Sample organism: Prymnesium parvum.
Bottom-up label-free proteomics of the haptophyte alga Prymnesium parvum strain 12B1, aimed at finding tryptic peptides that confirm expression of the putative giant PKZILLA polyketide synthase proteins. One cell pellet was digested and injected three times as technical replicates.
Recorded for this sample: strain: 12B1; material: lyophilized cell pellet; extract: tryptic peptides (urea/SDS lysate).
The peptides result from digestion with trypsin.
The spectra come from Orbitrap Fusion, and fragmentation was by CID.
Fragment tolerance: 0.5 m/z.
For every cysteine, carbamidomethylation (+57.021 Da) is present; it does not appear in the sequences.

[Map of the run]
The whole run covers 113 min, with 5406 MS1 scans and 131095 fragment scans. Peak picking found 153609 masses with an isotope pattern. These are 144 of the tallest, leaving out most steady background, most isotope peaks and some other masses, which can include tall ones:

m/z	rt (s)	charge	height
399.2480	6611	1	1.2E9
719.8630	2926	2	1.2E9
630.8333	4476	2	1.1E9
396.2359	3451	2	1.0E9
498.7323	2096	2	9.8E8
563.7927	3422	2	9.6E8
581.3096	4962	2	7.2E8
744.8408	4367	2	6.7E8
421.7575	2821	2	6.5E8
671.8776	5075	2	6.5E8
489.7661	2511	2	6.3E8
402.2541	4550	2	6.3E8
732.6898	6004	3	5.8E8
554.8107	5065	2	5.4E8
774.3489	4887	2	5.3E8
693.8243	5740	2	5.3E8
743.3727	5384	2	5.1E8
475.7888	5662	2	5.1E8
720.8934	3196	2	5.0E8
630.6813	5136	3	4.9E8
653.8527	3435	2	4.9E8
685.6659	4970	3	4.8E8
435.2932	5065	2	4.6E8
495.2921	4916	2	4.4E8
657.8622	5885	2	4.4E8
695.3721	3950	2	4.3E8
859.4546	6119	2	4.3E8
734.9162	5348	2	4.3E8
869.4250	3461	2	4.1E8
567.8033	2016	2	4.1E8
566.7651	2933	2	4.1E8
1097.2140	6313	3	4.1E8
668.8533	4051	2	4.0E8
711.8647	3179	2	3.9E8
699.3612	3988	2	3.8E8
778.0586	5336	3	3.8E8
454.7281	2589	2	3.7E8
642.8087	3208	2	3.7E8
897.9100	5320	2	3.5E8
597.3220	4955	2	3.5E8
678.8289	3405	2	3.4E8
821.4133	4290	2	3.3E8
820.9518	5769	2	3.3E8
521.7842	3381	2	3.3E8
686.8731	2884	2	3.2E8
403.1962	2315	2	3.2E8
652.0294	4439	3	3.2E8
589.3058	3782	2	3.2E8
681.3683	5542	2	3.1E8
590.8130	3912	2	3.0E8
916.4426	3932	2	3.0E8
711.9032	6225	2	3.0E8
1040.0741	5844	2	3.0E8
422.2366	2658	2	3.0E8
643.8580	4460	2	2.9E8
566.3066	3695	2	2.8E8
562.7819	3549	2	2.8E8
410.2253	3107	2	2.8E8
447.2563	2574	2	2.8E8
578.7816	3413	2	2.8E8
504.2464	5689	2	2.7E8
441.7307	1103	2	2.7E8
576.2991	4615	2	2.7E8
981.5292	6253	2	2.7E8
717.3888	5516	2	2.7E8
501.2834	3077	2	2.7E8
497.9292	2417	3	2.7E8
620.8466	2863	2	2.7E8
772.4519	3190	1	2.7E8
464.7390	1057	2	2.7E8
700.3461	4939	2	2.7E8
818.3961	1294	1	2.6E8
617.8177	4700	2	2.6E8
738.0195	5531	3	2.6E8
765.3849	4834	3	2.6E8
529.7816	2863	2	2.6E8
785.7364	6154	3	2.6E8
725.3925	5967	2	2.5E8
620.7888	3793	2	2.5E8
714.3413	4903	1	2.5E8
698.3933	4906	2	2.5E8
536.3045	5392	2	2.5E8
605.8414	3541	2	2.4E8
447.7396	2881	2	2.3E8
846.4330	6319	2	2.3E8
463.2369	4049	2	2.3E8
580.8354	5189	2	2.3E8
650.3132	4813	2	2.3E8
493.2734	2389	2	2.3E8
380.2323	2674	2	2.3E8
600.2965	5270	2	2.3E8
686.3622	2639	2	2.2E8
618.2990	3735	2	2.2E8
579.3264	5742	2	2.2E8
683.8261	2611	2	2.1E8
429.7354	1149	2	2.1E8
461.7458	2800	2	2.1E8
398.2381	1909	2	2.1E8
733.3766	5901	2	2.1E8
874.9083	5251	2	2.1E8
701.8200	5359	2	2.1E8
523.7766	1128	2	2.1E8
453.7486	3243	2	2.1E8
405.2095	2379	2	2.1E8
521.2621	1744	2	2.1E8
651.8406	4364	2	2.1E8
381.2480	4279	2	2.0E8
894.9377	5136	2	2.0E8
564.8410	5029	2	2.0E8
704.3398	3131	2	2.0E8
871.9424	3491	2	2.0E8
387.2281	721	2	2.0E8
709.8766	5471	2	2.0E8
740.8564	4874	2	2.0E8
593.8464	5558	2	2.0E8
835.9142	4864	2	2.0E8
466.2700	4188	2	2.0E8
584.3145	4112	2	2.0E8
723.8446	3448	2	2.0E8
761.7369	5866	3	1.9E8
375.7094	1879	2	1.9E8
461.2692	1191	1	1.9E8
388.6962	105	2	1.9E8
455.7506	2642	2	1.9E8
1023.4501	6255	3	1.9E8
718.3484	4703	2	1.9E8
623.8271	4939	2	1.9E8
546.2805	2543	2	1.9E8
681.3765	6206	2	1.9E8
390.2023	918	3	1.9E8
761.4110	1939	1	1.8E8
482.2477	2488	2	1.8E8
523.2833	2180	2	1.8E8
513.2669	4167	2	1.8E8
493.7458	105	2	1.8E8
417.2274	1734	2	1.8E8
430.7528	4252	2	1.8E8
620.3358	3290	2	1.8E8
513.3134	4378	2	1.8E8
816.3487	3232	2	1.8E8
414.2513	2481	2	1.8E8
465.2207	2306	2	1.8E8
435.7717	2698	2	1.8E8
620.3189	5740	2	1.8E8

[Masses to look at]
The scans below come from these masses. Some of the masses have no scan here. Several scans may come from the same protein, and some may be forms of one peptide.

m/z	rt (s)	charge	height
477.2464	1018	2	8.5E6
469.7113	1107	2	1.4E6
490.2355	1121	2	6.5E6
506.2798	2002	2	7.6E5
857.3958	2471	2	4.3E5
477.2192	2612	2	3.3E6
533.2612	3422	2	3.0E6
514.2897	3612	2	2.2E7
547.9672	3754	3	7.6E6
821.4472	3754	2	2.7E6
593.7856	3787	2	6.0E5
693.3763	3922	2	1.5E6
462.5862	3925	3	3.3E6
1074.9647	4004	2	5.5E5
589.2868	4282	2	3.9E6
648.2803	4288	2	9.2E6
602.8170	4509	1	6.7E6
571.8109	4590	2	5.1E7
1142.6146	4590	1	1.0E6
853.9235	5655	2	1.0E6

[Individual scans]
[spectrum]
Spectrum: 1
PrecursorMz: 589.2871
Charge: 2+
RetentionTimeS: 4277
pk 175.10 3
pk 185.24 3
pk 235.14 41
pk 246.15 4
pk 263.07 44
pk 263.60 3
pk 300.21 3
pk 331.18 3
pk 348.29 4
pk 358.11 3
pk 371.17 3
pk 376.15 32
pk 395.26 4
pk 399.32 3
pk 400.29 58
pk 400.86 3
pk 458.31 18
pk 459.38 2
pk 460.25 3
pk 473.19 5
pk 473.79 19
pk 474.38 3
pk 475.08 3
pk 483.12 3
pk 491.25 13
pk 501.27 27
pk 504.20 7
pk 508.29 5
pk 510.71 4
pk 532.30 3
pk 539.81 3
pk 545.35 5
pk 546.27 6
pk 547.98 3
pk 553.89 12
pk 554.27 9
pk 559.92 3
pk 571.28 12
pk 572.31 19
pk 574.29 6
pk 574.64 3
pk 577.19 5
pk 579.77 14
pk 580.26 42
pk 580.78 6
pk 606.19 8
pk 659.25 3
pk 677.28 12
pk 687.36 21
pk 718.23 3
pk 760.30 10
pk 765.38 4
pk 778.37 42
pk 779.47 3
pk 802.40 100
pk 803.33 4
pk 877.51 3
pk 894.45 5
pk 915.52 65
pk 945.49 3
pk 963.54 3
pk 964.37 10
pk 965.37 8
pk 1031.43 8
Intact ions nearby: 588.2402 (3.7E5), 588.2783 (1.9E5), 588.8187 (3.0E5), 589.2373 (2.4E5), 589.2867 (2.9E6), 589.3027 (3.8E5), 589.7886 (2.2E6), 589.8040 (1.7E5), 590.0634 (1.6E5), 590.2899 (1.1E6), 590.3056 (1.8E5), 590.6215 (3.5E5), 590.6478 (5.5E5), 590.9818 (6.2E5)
Explained peaks: 235.14 -> a2, 246.15 -> y2, 263.07 -> b2, 348.29 -> a3, 358.11 -> b3-H2O, 376.15 -> b3, 400.29 -> y4, 458.31 -> y9++, 473.19 -> b4-H2O, 491.25 -> b4, 501.27 -> y5, 554.27 -> y6-H2O, 572.31 -> y6, 580.26 -> p-H2O++, 606.19 -> b5, 659.25 -> b6-H2O, 677.28 -> b6, 687.36 -> y7, 760.30 -> b7-H2O, 778.37 -> b7, 779.47 -> b7 13C, 802.40 -> y8, 803.33 -> y8 13C, 915.52 -> y9, 1031.43 -> b10
Top candidate: DFIDDATPGVK
Posterior probability: 99%

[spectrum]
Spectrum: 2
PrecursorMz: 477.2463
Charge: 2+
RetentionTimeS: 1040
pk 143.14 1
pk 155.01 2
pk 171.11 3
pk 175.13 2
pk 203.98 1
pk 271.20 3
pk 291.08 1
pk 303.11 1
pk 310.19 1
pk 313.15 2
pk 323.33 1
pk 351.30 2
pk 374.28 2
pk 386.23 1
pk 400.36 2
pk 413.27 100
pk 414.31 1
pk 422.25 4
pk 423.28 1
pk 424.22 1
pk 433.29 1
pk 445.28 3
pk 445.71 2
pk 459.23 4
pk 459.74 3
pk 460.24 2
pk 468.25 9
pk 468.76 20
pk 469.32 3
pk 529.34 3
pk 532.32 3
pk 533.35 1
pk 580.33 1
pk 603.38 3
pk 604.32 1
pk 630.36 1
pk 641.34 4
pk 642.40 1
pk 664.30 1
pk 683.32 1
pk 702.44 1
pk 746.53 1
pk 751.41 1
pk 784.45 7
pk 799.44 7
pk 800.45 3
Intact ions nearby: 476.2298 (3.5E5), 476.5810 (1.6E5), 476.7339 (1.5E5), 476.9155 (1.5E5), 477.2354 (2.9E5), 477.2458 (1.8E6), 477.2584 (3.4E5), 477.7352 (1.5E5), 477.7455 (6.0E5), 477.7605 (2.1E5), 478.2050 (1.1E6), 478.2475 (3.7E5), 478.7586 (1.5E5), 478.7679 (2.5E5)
Explained peaks: nothing assigned
Top candidate: unidentified

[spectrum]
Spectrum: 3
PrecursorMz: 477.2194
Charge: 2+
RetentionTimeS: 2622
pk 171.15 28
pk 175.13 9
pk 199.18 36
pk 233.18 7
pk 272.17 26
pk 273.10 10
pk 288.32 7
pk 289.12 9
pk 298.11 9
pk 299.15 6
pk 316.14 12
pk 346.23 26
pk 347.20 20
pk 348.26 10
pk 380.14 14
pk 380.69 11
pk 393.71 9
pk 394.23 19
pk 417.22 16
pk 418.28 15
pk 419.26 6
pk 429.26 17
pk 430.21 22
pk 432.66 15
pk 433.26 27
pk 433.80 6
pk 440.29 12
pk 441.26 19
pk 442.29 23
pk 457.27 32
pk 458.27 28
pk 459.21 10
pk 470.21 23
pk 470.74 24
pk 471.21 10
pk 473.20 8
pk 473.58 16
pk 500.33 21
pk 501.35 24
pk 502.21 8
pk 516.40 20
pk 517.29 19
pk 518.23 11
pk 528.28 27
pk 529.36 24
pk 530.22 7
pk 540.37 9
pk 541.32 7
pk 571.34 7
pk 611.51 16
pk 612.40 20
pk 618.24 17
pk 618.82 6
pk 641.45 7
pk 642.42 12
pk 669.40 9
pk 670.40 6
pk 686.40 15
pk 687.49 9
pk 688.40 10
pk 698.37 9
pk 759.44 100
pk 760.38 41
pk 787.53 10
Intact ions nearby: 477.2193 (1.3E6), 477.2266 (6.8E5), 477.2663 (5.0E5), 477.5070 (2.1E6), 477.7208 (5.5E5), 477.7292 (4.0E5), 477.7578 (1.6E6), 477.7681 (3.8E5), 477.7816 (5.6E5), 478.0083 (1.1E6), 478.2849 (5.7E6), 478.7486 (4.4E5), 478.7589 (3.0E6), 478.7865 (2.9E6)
Explained peaks: nothing assigned
Top candidate: no peptide assigned

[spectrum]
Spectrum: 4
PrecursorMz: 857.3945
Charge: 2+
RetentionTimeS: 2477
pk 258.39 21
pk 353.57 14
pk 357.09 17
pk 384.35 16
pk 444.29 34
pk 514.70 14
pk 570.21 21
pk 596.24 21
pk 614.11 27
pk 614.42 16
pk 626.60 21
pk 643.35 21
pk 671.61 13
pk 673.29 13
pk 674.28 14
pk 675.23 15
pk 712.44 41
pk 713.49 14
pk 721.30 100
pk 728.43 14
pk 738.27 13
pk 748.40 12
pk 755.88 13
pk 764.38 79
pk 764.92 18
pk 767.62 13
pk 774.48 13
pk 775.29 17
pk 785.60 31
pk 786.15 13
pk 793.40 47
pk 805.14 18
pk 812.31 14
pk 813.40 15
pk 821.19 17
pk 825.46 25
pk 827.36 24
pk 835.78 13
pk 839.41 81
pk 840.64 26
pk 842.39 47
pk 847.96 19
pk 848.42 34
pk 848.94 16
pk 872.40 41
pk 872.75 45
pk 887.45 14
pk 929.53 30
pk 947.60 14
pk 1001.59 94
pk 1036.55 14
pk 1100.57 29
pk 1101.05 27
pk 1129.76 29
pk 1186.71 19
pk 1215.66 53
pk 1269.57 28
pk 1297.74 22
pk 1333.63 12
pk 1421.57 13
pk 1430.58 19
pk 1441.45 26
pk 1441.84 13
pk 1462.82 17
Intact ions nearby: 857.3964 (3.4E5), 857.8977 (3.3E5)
Explained peaks: 596.24 -> b6-H2O, 614.11 -> b6, 721.30 -> y14++, 785.60 -> y8, 825.46 -> b8-NH3, 842.39 -> b8, 848.42 -> p-H2O++, 872.75 -> y9, 929.53 -> b9, 1001.59 -> y10, 1100.57 -> y11, 1215.66 -> y12, 1441.84 -> y14
Top candidate: SGQPEDVESPEAVQGGK
Posterior probability: 99%

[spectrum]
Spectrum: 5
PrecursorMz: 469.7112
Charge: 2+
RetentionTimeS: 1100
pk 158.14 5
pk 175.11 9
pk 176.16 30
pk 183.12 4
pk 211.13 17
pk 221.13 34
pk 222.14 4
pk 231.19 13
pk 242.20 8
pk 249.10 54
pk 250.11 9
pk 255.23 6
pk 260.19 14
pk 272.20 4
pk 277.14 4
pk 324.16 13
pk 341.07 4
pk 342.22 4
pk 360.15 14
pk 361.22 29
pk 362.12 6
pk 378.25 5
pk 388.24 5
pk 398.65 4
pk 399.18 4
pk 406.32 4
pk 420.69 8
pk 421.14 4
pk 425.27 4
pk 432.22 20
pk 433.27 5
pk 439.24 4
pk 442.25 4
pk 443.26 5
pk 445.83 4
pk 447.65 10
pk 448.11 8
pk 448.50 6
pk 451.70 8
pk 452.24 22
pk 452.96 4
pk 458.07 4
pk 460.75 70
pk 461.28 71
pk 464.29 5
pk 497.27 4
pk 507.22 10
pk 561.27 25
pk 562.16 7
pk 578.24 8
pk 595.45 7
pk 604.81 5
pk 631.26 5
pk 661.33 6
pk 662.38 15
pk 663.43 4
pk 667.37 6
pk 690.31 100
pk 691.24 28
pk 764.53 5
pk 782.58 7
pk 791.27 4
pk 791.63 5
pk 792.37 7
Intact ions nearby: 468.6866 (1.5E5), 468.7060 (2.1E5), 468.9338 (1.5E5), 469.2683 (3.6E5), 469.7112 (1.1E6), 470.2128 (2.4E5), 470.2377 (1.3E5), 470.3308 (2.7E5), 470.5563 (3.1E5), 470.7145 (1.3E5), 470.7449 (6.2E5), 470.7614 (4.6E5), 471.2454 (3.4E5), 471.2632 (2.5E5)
Explained peaks: 158.14 -> y1-NH3, 175.11 -> y1, 221.13 -> a2, 231.19 -> b2-H2O, 249.10 -> b2, 360.15 -> b3-H2O, 361.22 -> y3, 362.12 -> y3 13C, 378.25 -> b3, 432.22 -> y4, 433.27 -> y4 13C, 460.75 -> p-H2O++, 507.22 -> b4, 561.27 -> y5, 562.16 -> y5 13C, 578.24 -> b5, 690.31 -> y6, 691.24 -> y6 13C, 791.27 -> y7
Top candidate: FTEEAGER
Posterior probability: 99%

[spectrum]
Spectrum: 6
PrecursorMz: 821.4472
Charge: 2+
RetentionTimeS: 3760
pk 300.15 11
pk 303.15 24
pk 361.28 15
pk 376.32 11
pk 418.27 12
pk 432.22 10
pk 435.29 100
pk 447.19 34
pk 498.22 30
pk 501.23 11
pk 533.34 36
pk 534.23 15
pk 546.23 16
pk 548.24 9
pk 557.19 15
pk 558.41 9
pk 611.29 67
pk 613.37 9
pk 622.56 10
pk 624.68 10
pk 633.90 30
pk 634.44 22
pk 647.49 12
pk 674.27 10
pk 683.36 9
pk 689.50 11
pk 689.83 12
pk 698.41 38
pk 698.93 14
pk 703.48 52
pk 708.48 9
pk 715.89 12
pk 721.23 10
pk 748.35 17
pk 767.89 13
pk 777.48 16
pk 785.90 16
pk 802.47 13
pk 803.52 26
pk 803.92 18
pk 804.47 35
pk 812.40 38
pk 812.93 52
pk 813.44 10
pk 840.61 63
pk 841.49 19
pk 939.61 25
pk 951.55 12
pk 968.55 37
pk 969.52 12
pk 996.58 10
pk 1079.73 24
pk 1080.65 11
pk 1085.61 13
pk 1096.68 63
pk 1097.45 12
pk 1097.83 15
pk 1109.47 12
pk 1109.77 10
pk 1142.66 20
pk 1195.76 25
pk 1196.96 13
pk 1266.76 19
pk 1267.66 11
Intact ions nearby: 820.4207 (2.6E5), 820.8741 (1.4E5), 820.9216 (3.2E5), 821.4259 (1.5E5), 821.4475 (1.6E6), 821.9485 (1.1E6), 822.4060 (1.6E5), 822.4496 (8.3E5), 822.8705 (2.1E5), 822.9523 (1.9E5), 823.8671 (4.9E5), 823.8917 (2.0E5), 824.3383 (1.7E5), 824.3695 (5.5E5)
Explained peaks: 361.28 -> y3, 376.32 -> b3, 432.22 -> y4, 447.19 -> b4, 533.34 -> y5, 534.23 -> y5 13C, 633.90 -> y12++, 674.27 -> b6, 698.41 -> y13++, 703.48 -> y7, 802.47 -> b7, 812.40 -> p-H2O++, 840.61 -> y8, 841.49 -> y8 13C, 939.61 -> b8, 951.55 -> y9-NH3, 968.55 -> y9, 969.52 -> y9 13C, 996.58 -> b9, 1096.68 -> y10, 1109.47 -> b10, 1195.76 -> y11, 1196.96 -> y11 13C, 1266.76 -> y12, 1267.66 -> y12 13C
Top candidate: FVEAVQQHGLTATLK
Posterior probability: 99%

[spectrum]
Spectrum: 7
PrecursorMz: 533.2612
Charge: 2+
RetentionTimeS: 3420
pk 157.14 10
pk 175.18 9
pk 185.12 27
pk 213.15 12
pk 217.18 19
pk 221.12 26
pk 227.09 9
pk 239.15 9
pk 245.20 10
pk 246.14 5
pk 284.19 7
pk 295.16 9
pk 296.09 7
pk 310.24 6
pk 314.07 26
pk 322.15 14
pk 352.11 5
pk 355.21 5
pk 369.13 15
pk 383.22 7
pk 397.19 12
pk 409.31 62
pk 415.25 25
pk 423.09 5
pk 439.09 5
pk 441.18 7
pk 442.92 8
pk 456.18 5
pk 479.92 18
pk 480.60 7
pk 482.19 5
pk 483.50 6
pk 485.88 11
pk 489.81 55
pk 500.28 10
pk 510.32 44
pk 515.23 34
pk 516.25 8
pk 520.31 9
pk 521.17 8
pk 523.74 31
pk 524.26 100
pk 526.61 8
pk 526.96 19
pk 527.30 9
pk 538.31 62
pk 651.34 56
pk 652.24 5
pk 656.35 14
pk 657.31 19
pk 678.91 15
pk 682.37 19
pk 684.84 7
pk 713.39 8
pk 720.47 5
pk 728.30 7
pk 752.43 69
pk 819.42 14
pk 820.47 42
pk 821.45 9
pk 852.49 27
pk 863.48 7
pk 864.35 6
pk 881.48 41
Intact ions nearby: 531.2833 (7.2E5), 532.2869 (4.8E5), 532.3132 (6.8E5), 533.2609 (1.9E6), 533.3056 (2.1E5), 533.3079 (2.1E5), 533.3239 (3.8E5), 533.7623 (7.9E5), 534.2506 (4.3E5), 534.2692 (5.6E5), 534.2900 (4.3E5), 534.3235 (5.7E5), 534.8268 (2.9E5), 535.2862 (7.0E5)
Explained peaks: 157.14 -> a2 or y1-H2O, 175.18 -> y1, 185.12 -> b2, 314.07 -> b3, 322.15 -> y2, 397.19 -> b4-H2O, 409.31 -> y3, 415.25 -> b4, 441.18 -> y7++, 489.81 -> y8++, 500.28 -> a5, 510.32 -> b5-H2O, 520.31 -> y4-H2O, 524.26 -> p-H2O++, 538.31 -> y4, 651.34 -> y5, 652.24 -> y5 13C, 657.31 -> b6, 752.43 -> y6, 881.48 -> y7
Top candidate: SPETLESFR
Posterior probability: 99%

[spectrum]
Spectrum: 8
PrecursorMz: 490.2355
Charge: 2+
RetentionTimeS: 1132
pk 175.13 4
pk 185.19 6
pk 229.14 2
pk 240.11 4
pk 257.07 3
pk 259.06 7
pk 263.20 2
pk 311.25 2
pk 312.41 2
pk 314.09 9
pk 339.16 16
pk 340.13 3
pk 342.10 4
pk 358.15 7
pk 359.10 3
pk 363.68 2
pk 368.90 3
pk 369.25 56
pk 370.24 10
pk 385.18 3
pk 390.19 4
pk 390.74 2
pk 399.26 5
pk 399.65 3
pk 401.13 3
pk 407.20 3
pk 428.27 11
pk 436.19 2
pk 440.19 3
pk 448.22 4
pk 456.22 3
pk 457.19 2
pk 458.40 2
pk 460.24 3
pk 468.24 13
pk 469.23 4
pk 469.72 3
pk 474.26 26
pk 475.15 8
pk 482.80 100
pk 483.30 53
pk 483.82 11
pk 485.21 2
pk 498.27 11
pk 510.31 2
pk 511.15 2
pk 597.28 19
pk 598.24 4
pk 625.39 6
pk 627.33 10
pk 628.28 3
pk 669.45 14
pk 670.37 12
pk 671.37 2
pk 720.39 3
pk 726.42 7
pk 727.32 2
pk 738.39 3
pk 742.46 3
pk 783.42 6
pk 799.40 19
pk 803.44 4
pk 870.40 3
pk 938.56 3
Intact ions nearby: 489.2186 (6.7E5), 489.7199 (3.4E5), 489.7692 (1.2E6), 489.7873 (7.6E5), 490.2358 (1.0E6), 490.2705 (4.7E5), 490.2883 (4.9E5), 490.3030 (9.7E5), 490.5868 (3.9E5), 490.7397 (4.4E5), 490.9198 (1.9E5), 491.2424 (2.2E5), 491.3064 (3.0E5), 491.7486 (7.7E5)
Explained peaks: nothing assigned
Top candidate: unidentified

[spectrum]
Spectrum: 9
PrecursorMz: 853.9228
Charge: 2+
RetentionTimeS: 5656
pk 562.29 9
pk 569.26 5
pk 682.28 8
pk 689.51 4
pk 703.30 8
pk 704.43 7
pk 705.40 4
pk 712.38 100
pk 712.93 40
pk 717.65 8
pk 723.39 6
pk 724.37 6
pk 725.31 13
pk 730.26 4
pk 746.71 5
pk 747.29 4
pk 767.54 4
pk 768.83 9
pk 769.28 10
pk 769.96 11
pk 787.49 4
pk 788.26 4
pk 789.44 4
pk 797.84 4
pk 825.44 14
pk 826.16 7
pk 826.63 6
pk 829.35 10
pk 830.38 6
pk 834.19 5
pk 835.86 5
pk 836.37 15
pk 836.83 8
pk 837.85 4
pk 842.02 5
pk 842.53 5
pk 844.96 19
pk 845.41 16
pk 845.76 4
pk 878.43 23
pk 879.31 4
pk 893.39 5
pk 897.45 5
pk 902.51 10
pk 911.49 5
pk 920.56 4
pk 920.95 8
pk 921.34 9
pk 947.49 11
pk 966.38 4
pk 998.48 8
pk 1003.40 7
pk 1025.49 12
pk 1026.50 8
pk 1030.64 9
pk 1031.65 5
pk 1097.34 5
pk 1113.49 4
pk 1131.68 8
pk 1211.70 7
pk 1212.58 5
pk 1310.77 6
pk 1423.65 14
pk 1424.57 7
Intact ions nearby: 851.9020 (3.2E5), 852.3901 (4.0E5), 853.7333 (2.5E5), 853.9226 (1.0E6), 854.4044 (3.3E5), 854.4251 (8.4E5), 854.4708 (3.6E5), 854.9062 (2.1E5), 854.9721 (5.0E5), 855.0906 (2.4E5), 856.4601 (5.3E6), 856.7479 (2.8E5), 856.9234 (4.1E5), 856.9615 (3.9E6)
Explained peaks: 682.28 -> b7, 703.30 -> y13-H2O++, 712.38 -> y13++, 768.83 -> y14++, 769.28 -> b8, 825.44 -> y7, 844.96 -> p-H2O++, 920.56 -> y8-H2O, 1025.49 -> y9, 1026.50 -> y9 13C, 1211.70 -> y11, 1212.58 -> y11 13C, 1423.65 -> y13, 1424.57 -> y13 13C
Top candidate: LGLPDGESLTEEATFK
Posterior probability: 99%

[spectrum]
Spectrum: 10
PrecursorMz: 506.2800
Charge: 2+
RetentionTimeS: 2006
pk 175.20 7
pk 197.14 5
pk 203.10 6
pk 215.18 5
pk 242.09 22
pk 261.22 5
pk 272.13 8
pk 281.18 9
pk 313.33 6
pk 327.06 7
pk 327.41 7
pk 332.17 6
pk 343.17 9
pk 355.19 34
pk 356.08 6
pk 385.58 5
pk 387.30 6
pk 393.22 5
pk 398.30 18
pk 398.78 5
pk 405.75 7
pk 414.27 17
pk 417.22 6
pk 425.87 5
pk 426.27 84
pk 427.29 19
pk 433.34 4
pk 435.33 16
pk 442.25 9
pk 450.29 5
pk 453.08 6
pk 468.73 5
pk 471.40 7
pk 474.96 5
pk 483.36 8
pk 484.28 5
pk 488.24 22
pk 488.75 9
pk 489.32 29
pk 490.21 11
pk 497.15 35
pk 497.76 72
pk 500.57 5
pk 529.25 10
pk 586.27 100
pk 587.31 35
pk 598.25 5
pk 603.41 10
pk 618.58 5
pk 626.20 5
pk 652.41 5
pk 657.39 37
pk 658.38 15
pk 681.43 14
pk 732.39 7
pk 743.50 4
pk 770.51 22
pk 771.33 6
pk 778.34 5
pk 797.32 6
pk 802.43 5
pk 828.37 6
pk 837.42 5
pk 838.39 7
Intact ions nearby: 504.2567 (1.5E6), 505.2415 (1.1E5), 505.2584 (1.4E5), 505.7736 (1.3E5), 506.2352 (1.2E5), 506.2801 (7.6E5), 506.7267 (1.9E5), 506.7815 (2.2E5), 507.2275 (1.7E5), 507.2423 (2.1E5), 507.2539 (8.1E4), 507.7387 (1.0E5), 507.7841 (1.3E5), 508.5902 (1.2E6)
Explained peaks: 175.20 -> y1, 242.09 -> b3, 355.19 -> b4, 356.08 -> b4 13C, 398.30 -> a5, 414.27 -> y4, 426.27 -> b5, 427.29 -> b5 13C, 435.33 -> y9++, 483.36 -> b6, 497.76 -> p-H2O++, 529.25 -> y5, 586.27 -> y6, 587.31 -> y6 13C, 598.25 -> b7, 657.39 -> y7, 658.38 -> y7 13C, 770.51 -> y8, 771.33 -> y8 13C, 837.42 -> b10
Top candidate: AAVIAGDPAAR
Posterior probability: 99%

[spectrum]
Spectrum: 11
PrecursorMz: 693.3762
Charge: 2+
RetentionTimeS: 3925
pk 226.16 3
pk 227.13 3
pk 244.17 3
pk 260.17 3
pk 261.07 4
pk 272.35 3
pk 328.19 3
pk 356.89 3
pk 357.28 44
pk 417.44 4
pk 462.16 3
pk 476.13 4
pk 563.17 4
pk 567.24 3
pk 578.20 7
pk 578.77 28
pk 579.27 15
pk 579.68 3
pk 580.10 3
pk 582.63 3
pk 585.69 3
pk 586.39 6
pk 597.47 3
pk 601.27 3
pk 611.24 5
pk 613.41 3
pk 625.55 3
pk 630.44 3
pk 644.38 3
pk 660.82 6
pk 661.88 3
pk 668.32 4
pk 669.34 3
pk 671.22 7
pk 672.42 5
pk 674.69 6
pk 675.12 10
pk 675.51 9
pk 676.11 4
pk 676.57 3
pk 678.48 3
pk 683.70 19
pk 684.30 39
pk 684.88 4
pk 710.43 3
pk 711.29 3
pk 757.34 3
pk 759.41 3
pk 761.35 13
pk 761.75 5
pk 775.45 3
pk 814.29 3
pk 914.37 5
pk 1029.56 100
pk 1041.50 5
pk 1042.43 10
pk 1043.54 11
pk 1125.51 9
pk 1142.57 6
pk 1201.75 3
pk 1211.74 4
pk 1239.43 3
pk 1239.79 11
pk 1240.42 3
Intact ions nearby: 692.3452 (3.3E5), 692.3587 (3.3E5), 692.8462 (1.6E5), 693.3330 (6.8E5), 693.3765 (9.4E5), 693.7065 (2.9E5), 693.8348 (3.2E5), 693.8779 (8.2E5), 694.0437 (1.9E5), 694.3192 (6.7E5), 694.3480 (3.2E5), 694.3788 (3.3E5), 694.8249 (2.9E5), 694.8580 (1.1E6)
Explained peaks: 226.16 -> b2-H2O, 244.17 -> b2, 260.17 -> y2, 357.28 -> y3, 601.27 -> y5-H2O, 611.24 -> b6, 684.30 -> p-H2O++, 710.43 -> b7, 757.34 -> y7-H2O, 775.45 -> y7, 914.37 -> b9, 1029.56 -> b10, 1043.54 -> y10, 1125.51 -> y11-NH3, 1142.57 -> y11, 1239.79 -> b12
Top candidate: SRVPGNVGFDPLK
Posterior probability: 99%

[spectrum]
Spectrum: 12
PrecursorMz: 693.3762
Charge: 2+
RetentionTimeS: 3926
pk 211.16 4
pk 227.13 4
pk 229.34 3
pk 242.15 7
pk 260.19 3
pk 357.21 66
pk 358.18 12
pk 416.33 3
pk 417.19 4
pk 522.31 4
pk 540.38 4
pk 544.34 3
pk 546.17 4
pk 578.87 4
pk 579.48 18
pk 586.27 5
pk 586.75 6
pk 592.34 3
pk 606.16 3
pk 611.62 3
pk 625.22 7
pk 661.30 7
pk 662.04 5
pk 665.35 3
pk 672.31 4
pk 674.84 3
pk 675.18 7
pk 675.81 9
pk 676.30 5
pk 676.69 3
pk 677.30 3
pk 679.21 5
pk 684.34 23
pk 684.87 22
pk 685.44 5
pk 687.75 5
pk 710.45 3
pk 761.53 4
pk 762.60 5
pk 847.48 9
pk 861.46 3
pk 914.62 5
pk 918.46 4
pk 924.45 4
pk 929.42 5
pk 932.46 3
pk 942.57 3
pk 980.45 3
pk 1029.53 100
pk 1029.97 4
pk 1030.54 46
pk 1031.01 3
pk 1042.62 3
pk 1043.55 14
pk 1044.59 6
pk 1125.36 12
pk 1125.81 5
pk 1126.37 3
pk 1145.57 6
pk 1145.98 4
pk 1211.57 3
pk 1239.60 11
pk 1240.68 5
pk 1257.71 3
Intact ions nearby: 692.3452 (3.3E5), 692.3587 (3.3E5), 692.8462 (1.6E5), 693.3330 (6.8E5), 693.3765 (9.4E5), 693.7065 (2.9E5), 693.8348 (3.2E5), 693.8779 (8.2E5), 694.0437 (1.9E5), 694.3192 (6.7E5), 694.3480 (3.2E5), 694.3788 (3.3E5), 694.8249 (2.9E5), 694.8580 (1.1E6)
Same precursor as scan 11 and at about the same time. Shared peaks include that scan's b7, b10, b12, y2, y3 and y10.
Explained peaks: 227.13 -> b2-NH3, 242.15 -> y2-H2O, 260.19 -> y2, 357.21 -> y3, 358.18 -> y3 13C, 522.31 -> y10++, 684.34 -> p-H2O++, 710.45 -> b7, 929.42 -> y9-NH3, 1029.53 -> b10, 1043.55 -> y10, 1044.59 -> y10 13C, 1239.60 -> b12, 1240.68 -> b12 13C
Top candidate: SRVPGNVGFDPLK
Posterior probability: 99%

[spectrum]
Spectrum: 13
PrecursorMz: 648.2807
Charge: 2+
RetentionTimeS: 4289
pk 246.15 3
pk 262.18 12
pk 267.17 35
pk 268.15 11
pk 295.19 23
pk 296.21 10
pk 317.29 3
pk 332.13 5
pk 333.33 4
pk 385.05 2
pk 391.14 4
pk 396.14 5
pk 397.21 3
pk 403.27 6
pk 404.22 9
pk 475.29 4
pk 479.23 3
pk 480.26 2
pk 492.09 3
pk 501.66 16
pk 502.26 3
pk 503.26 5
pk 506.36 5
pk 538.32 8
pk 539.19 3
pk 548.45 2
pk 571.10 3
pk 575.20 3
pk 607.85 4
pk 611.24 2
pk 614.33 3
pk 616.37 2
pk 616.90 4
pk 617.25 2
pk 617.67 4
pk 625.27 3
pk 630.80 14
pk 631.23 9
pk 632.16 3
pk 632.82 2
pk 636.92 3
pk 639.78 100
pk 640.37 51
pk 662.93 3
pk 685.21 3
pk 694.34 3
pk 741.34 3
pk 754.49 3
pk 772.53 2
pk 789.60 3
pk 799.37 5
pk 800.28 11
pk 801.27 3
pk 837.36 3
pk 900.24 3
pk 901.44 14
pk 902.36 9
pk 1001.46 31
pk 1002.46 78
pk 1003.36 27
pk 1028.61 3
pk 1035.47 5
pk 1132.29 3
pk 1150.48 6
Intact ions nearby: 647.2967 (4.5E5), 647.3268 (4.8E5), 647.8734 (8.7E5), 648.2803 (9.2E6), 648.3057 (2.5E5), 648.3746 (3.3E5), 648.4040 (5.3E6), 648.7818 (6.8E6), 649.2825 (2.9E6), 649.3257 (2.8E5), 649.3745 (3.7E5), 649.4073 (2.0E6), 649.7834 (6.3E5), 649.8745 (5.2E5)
Explained peaks: 262.18 -> y2, 267.17 -> a2, 295.19 -> b2, 391.14 -> y3, 396.14 -> b3, 479.23 -> b4-H2O, 501.66 -> y8++, 538.32 -> y4, 539.19 -> y4 13C, 611.24 -> b5, 741.34 -> b6-NH3, 799.37 -> y6, 1001.46 -> y8
Top candidate: FFTTNM[Oxidation]FEDK
Posterior probability: 99%

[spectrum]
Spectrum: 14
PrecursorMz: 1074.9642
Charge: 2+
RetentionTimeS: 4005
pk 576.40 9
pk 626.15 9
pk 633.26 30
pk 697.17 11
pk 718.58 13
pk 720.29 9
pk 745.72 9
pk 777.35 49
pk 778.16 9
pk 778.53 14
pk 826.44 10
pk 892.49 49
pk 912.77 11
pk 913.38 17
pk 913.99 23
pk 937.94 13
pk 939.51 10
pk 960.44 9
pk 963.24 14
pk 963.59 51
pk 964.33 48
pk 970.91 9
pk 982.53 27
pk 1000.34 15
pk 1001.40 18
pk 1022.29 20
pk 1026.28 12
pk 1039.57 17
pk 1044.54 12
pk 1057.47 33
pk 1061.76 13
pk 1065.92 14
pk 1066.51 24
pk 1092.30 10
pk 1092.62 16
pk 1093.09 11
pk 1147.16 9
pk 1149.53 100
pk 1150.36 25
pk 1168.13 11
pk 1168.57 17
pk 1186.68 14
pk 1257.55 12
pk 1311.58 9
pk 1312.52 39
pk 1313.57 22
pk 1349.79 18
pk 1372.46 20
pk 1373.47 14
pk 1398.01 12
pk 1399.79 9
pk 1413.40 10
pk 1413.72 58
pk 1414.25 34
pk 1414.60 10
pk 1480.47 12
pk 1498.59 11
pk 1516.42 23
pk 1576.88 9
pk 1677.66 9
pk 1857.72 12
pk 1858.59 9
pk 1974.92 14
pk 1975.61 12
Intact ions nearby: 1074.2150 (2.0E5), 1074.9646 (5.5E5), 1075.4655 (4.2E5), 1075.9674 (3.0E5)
Explained peaks: 576.40 -> y6, 633.26 -> y7, 720.29 -> y8, 777.35 -> y9, 778.16 -> y9 13C, 892.49 -> y10, 963.59 -> y11, 982.53 -> b9-H2O, 1000.34 -> b9, 1039.57 -> b10-H2O or y21++, 1057.47 -> b10, 1065.92 -> p-H2O++, 1092.62 -> y12, 1149.53 -> y13, 1150.36 -> y13 13C, 1168.57 -> b11-H2O, 1257.55 -> b12, 1312.52 -> y14, 1313.57 -> y14 13C, 1372.46 -> b13, 1373.47 -> b13 13C, 1413.72 -> y15, 1498.59 -> b15-H2O, 1516.42 -> b15, 1576.88 -> y16, 1677.66 -> y17, 1857.72 -> b20-H2O, 1858.59 -> b20-H2O 13C, 1974.92 -> b21
Top candidate: AGLDDTYTYGEADGSGSSGAVR
Posterior probability: 99%

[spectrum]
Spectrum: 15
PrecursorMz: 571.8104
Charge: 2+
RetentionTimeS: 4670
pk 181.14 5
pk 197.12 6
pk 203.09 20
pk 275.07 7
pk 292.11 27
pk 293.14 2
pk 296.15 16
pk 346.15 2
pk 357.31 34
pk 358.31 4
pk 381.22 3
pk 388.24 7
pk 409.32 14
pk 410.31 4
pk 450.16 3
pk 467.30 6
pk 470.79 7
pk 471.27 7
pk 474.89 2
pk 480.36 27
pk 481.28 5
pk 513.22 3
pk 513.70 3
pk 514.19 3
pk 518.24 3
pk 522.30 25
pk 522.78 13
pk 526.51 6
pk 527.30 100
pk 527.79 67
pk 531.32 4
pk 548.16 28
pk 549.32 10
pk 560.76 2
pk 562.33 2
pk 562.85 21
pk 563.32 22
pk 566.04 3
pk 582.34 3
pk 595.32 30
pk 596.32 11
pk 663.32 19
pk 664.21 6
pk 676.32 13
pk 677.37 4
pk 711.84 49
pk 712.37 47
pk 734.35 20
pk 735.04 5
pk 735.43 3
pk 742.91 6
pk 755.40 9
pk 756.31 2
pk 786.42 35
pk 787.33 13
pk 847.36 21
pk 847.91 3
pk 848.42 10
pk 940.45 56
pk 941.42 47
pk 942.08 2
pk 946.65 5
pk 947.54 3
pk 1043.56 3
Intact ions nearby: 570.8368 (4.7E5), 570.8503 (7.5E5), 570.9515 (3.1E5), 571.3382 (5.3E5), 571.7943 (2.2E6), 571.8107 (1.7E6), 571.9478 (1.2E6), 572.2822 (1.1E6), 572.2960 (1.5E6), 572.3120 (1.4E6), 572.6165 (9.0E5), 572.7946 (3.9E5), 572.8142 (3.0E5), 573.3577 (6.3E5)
Compared with scan 11, this peptide measures about 243.13 Da lighter. The peaks in common include that scan's y3 and y10. Shifted by that mass: that scan's b7 to 467.30 (b5 here), b10 to 786.42 (b8 here).
Explained peaks: 197.12 -> b2, 357.31 -> y3, 358.31 -> y3 13C, 388.24 -> y7++, 450.16 -> b5-NH3, 467.30 -> b5, 522.30 -> y10++, 562.85 -> p-H2O++, 676.32 -> y6, 677.37 -> y6 13C, 786.42 -> b8, 787.33 -> b8 13C, 946.65 -> y9, 947.54 -> y9 13C, 1043.56 -> y10
Top candidate: VPGNVGFDPLK
Posterior probability: 90%

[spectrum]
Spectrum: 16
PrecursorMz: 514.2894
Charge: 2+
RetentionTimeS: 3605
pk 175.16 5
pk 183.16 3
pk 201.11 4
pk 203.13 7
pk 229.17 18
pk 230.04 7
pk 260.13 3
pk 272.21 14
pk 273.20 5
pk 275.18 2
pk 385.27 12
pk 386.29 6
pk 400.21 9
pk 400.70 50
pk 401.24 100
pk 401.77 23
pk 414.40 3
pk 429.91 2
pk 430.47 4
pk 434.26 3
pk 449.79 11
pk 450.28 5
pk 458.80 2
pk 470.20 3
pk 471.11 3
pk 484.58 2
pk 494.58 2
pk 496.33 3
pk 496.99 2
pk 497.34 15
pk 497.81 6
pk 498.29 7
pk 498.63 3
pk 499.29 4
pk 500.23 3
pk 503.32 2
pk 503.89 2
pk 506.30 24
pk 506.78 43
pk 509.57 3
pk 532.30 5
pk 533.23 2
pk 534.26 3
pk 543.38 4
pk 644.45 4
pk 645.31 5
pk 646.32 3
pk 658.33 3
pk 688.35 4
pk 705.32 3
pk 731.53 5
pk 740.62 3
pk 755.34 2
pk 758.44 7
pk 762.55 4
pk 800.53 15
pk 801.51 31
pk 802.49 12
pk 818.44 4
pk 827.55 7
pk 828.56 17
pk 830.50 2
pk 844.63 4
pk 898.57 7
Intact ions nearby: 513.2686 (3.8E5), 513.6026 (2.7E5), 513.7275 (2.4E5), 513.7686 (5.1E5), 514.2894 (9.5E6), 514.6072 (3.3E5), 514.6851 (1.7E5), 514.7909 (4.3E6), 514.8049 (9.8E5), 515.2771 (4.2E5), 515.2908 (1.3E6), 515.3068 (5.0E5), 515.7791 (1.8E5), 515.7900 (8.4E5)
Explained peaks: nothing assigned
Top candidate: no confident match

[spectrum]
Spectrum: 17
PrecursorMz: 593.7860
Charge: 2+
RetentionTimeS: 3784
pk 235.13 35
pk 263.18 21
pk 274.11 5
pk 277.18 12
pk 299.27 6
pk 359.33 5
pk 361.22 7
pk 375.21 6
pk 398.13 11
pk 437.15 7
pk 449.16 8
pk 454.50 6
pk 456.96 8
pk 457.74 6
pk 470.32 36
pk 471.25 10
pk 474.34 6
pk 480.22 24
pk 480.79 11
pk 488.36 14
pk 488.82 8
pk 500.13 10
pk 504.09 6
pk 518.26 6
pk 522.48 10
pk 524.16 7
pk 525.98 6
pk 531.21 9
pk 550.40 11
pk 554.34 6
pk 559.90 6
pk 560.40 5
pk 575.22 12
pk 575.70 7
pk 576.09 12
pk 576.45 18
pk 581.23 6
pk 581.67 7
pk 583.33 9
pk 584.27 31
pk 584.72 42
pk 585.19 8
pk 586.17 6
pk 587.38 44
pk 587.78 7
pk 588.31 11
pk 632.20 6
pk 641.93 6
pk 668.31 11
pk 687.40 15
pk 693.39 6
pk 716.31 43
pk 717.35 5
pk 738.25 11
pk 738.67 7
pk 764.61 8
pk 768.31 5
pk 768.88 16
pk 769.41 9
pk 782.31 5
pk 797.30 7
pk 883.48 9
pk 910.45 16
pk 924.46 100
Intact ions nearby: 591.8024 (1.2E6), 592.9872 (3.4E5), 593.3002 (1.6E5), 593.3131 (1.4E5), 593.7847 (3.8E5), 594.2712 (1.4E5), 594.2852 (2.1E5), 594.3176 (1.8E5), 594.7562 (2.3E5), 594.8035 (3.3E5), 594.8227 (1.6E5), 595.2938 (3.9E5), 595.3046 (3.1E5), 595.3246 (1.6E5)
Explained peaks: nothing assigned
Top candidate: not identified

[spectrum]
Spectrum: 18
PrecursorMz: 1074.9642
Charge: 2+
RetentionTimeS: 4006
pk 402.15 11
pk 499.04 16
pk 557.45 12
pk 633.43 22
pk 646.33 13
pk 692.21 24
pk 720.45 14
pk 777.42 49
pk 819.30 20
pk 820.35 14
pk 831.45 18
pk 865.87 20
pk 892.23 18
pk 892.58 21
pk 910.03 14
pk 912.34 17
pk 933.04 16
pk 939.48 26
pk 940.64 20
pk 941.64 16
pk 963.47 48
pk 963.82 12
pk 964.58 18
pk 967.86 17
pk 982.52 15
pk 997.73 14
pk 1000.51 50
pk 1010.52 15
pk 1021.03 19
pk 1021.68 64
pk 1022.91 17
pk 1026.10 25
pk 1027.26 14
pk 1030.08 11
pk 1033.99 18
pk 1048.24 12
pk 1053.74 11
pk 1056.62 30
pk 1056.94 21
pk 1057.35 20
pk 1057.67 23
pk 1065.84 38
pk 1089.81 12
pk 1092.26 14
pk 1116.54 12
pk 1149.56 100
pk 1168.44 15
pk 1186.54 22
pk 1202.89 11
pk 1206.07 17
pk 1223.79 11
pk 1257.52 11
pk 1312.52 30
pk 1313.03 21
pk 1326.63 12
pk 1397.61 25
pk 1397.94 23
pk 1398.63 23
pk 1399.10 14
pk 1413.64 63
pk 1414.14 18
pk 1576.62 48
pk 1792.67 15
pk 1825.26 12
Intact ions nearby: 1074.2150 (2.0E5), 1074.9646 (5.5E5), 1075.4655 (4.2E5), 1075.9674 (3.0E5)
The same precursor as scan 14 and at about the same time. The peaks in common include scan 14's y8, y9, y10, y11, y13, y14, y15 and y16.
Explained peaks: 402.15 -> y4, 633.43 -> y7, 720.45 -> y8, 777.42 -> y9, 819.30 -> b8-H2O, 892.58 -> y10, 963.47 -> y11, 982.52 -> b9-H2O, 1000.51 -> b9, 1057.35 -> b10, 1065.84 -> p-H2O++, 1149.56 -> y13, 1168.44 -> b11-H2O, 1186.54 -> b11, 1257.52 -> b12, 1312.52 -> y14, 1413.64 -> y15, 1576.62 -> y16, 1792.67 -> y18
Top candidate: AGLDDTYTYGEADGSGSSGAVR
Posterior probability: 99%

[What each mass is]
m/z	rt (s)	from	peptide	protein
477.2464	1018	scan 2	unknown	-
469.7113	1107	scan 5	FTEEAGER	isoleucine--tRNA ligase (A0AB34JXM8)
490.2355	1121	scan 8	unknown	-
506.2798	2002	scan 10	AAVIAGDPAAR	Amine oxidase (A0AB34K6E0)
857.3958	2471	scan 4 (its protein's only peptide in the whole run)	SGQPEDVESPEAVQGGK	phosphoinositide 5-phosphatase (A0AB34JMU7) (rests on one peptide)
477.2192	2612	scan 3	unknown	-
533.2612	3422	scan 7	SPETLESFR	indole-3-glycerol-phosphate synthase (A0AB34JD35)
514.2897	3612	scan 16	unknown	-
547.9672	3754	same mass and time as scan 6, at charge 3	FVEAVQQHGLTATLK	FAS1 domain-containing protein (A0AB34JXS5)
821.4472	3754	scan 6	FVEAVQQHGLTATLK	FAS1 domain-containing protein (A0AB34JXS5)
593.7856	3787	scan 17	unknown	-
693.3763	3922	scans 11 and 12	SRVPGNVGFDPLK	Light-harvesting complex protein (A0AB34K6U6)
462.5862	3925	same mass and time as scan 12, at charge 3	SRVPGNVGFDPLK	Light-harvesting complex protein (A0AB34K6U6)
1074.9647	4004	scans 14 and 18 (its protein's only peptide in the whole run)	AGLDDTYTYGEADGSGSSGAVR	Subtilisin (A0AB34JSH1) (rests on one peptide)
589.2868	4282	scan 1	DFIDDATPGVK	FAS1 domain-containing protein (A0AB34JXS5)
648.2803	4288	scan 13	FFTTNM[Oxidation]FEDK	Light-harvesting complex protein (A0AB34K6U6)
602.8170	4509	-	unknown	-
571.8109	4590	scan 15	VPGNVGFDPLK	Light-harvesting complex protein (A0AB34K6U6)
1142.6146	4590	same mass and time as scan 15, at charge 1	VPGNVGFDPLK	Light-harvesting complex protein (A0AB34K6U6)
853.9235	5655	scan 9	LGLPDGESLTEEATFK	isoleucine--tRNA ligase (A0AB34JXM8)

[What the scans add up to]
- Scans 1 and 6: 2 peptides of FAS1 domain-containing protein (AB1Y20_020561, A0AB34JXS5). These scans cover residues 109-123 and 189-199 of its 235 residues.
- Scans 5 and 9: 2 peptides of isoleucine--tRNA ligase (AB1Y20_015614, A0AB34JXM8). These scans cover residues 324-339 and 406-413 of its 1009 residues.
- Scans 11, 12, 13 and 15: 3 peptides of Light-harvesting complex protein (AB1Y20_000956, A0AB34K6U6). These scans cover residues 141-163 of its 214 residues.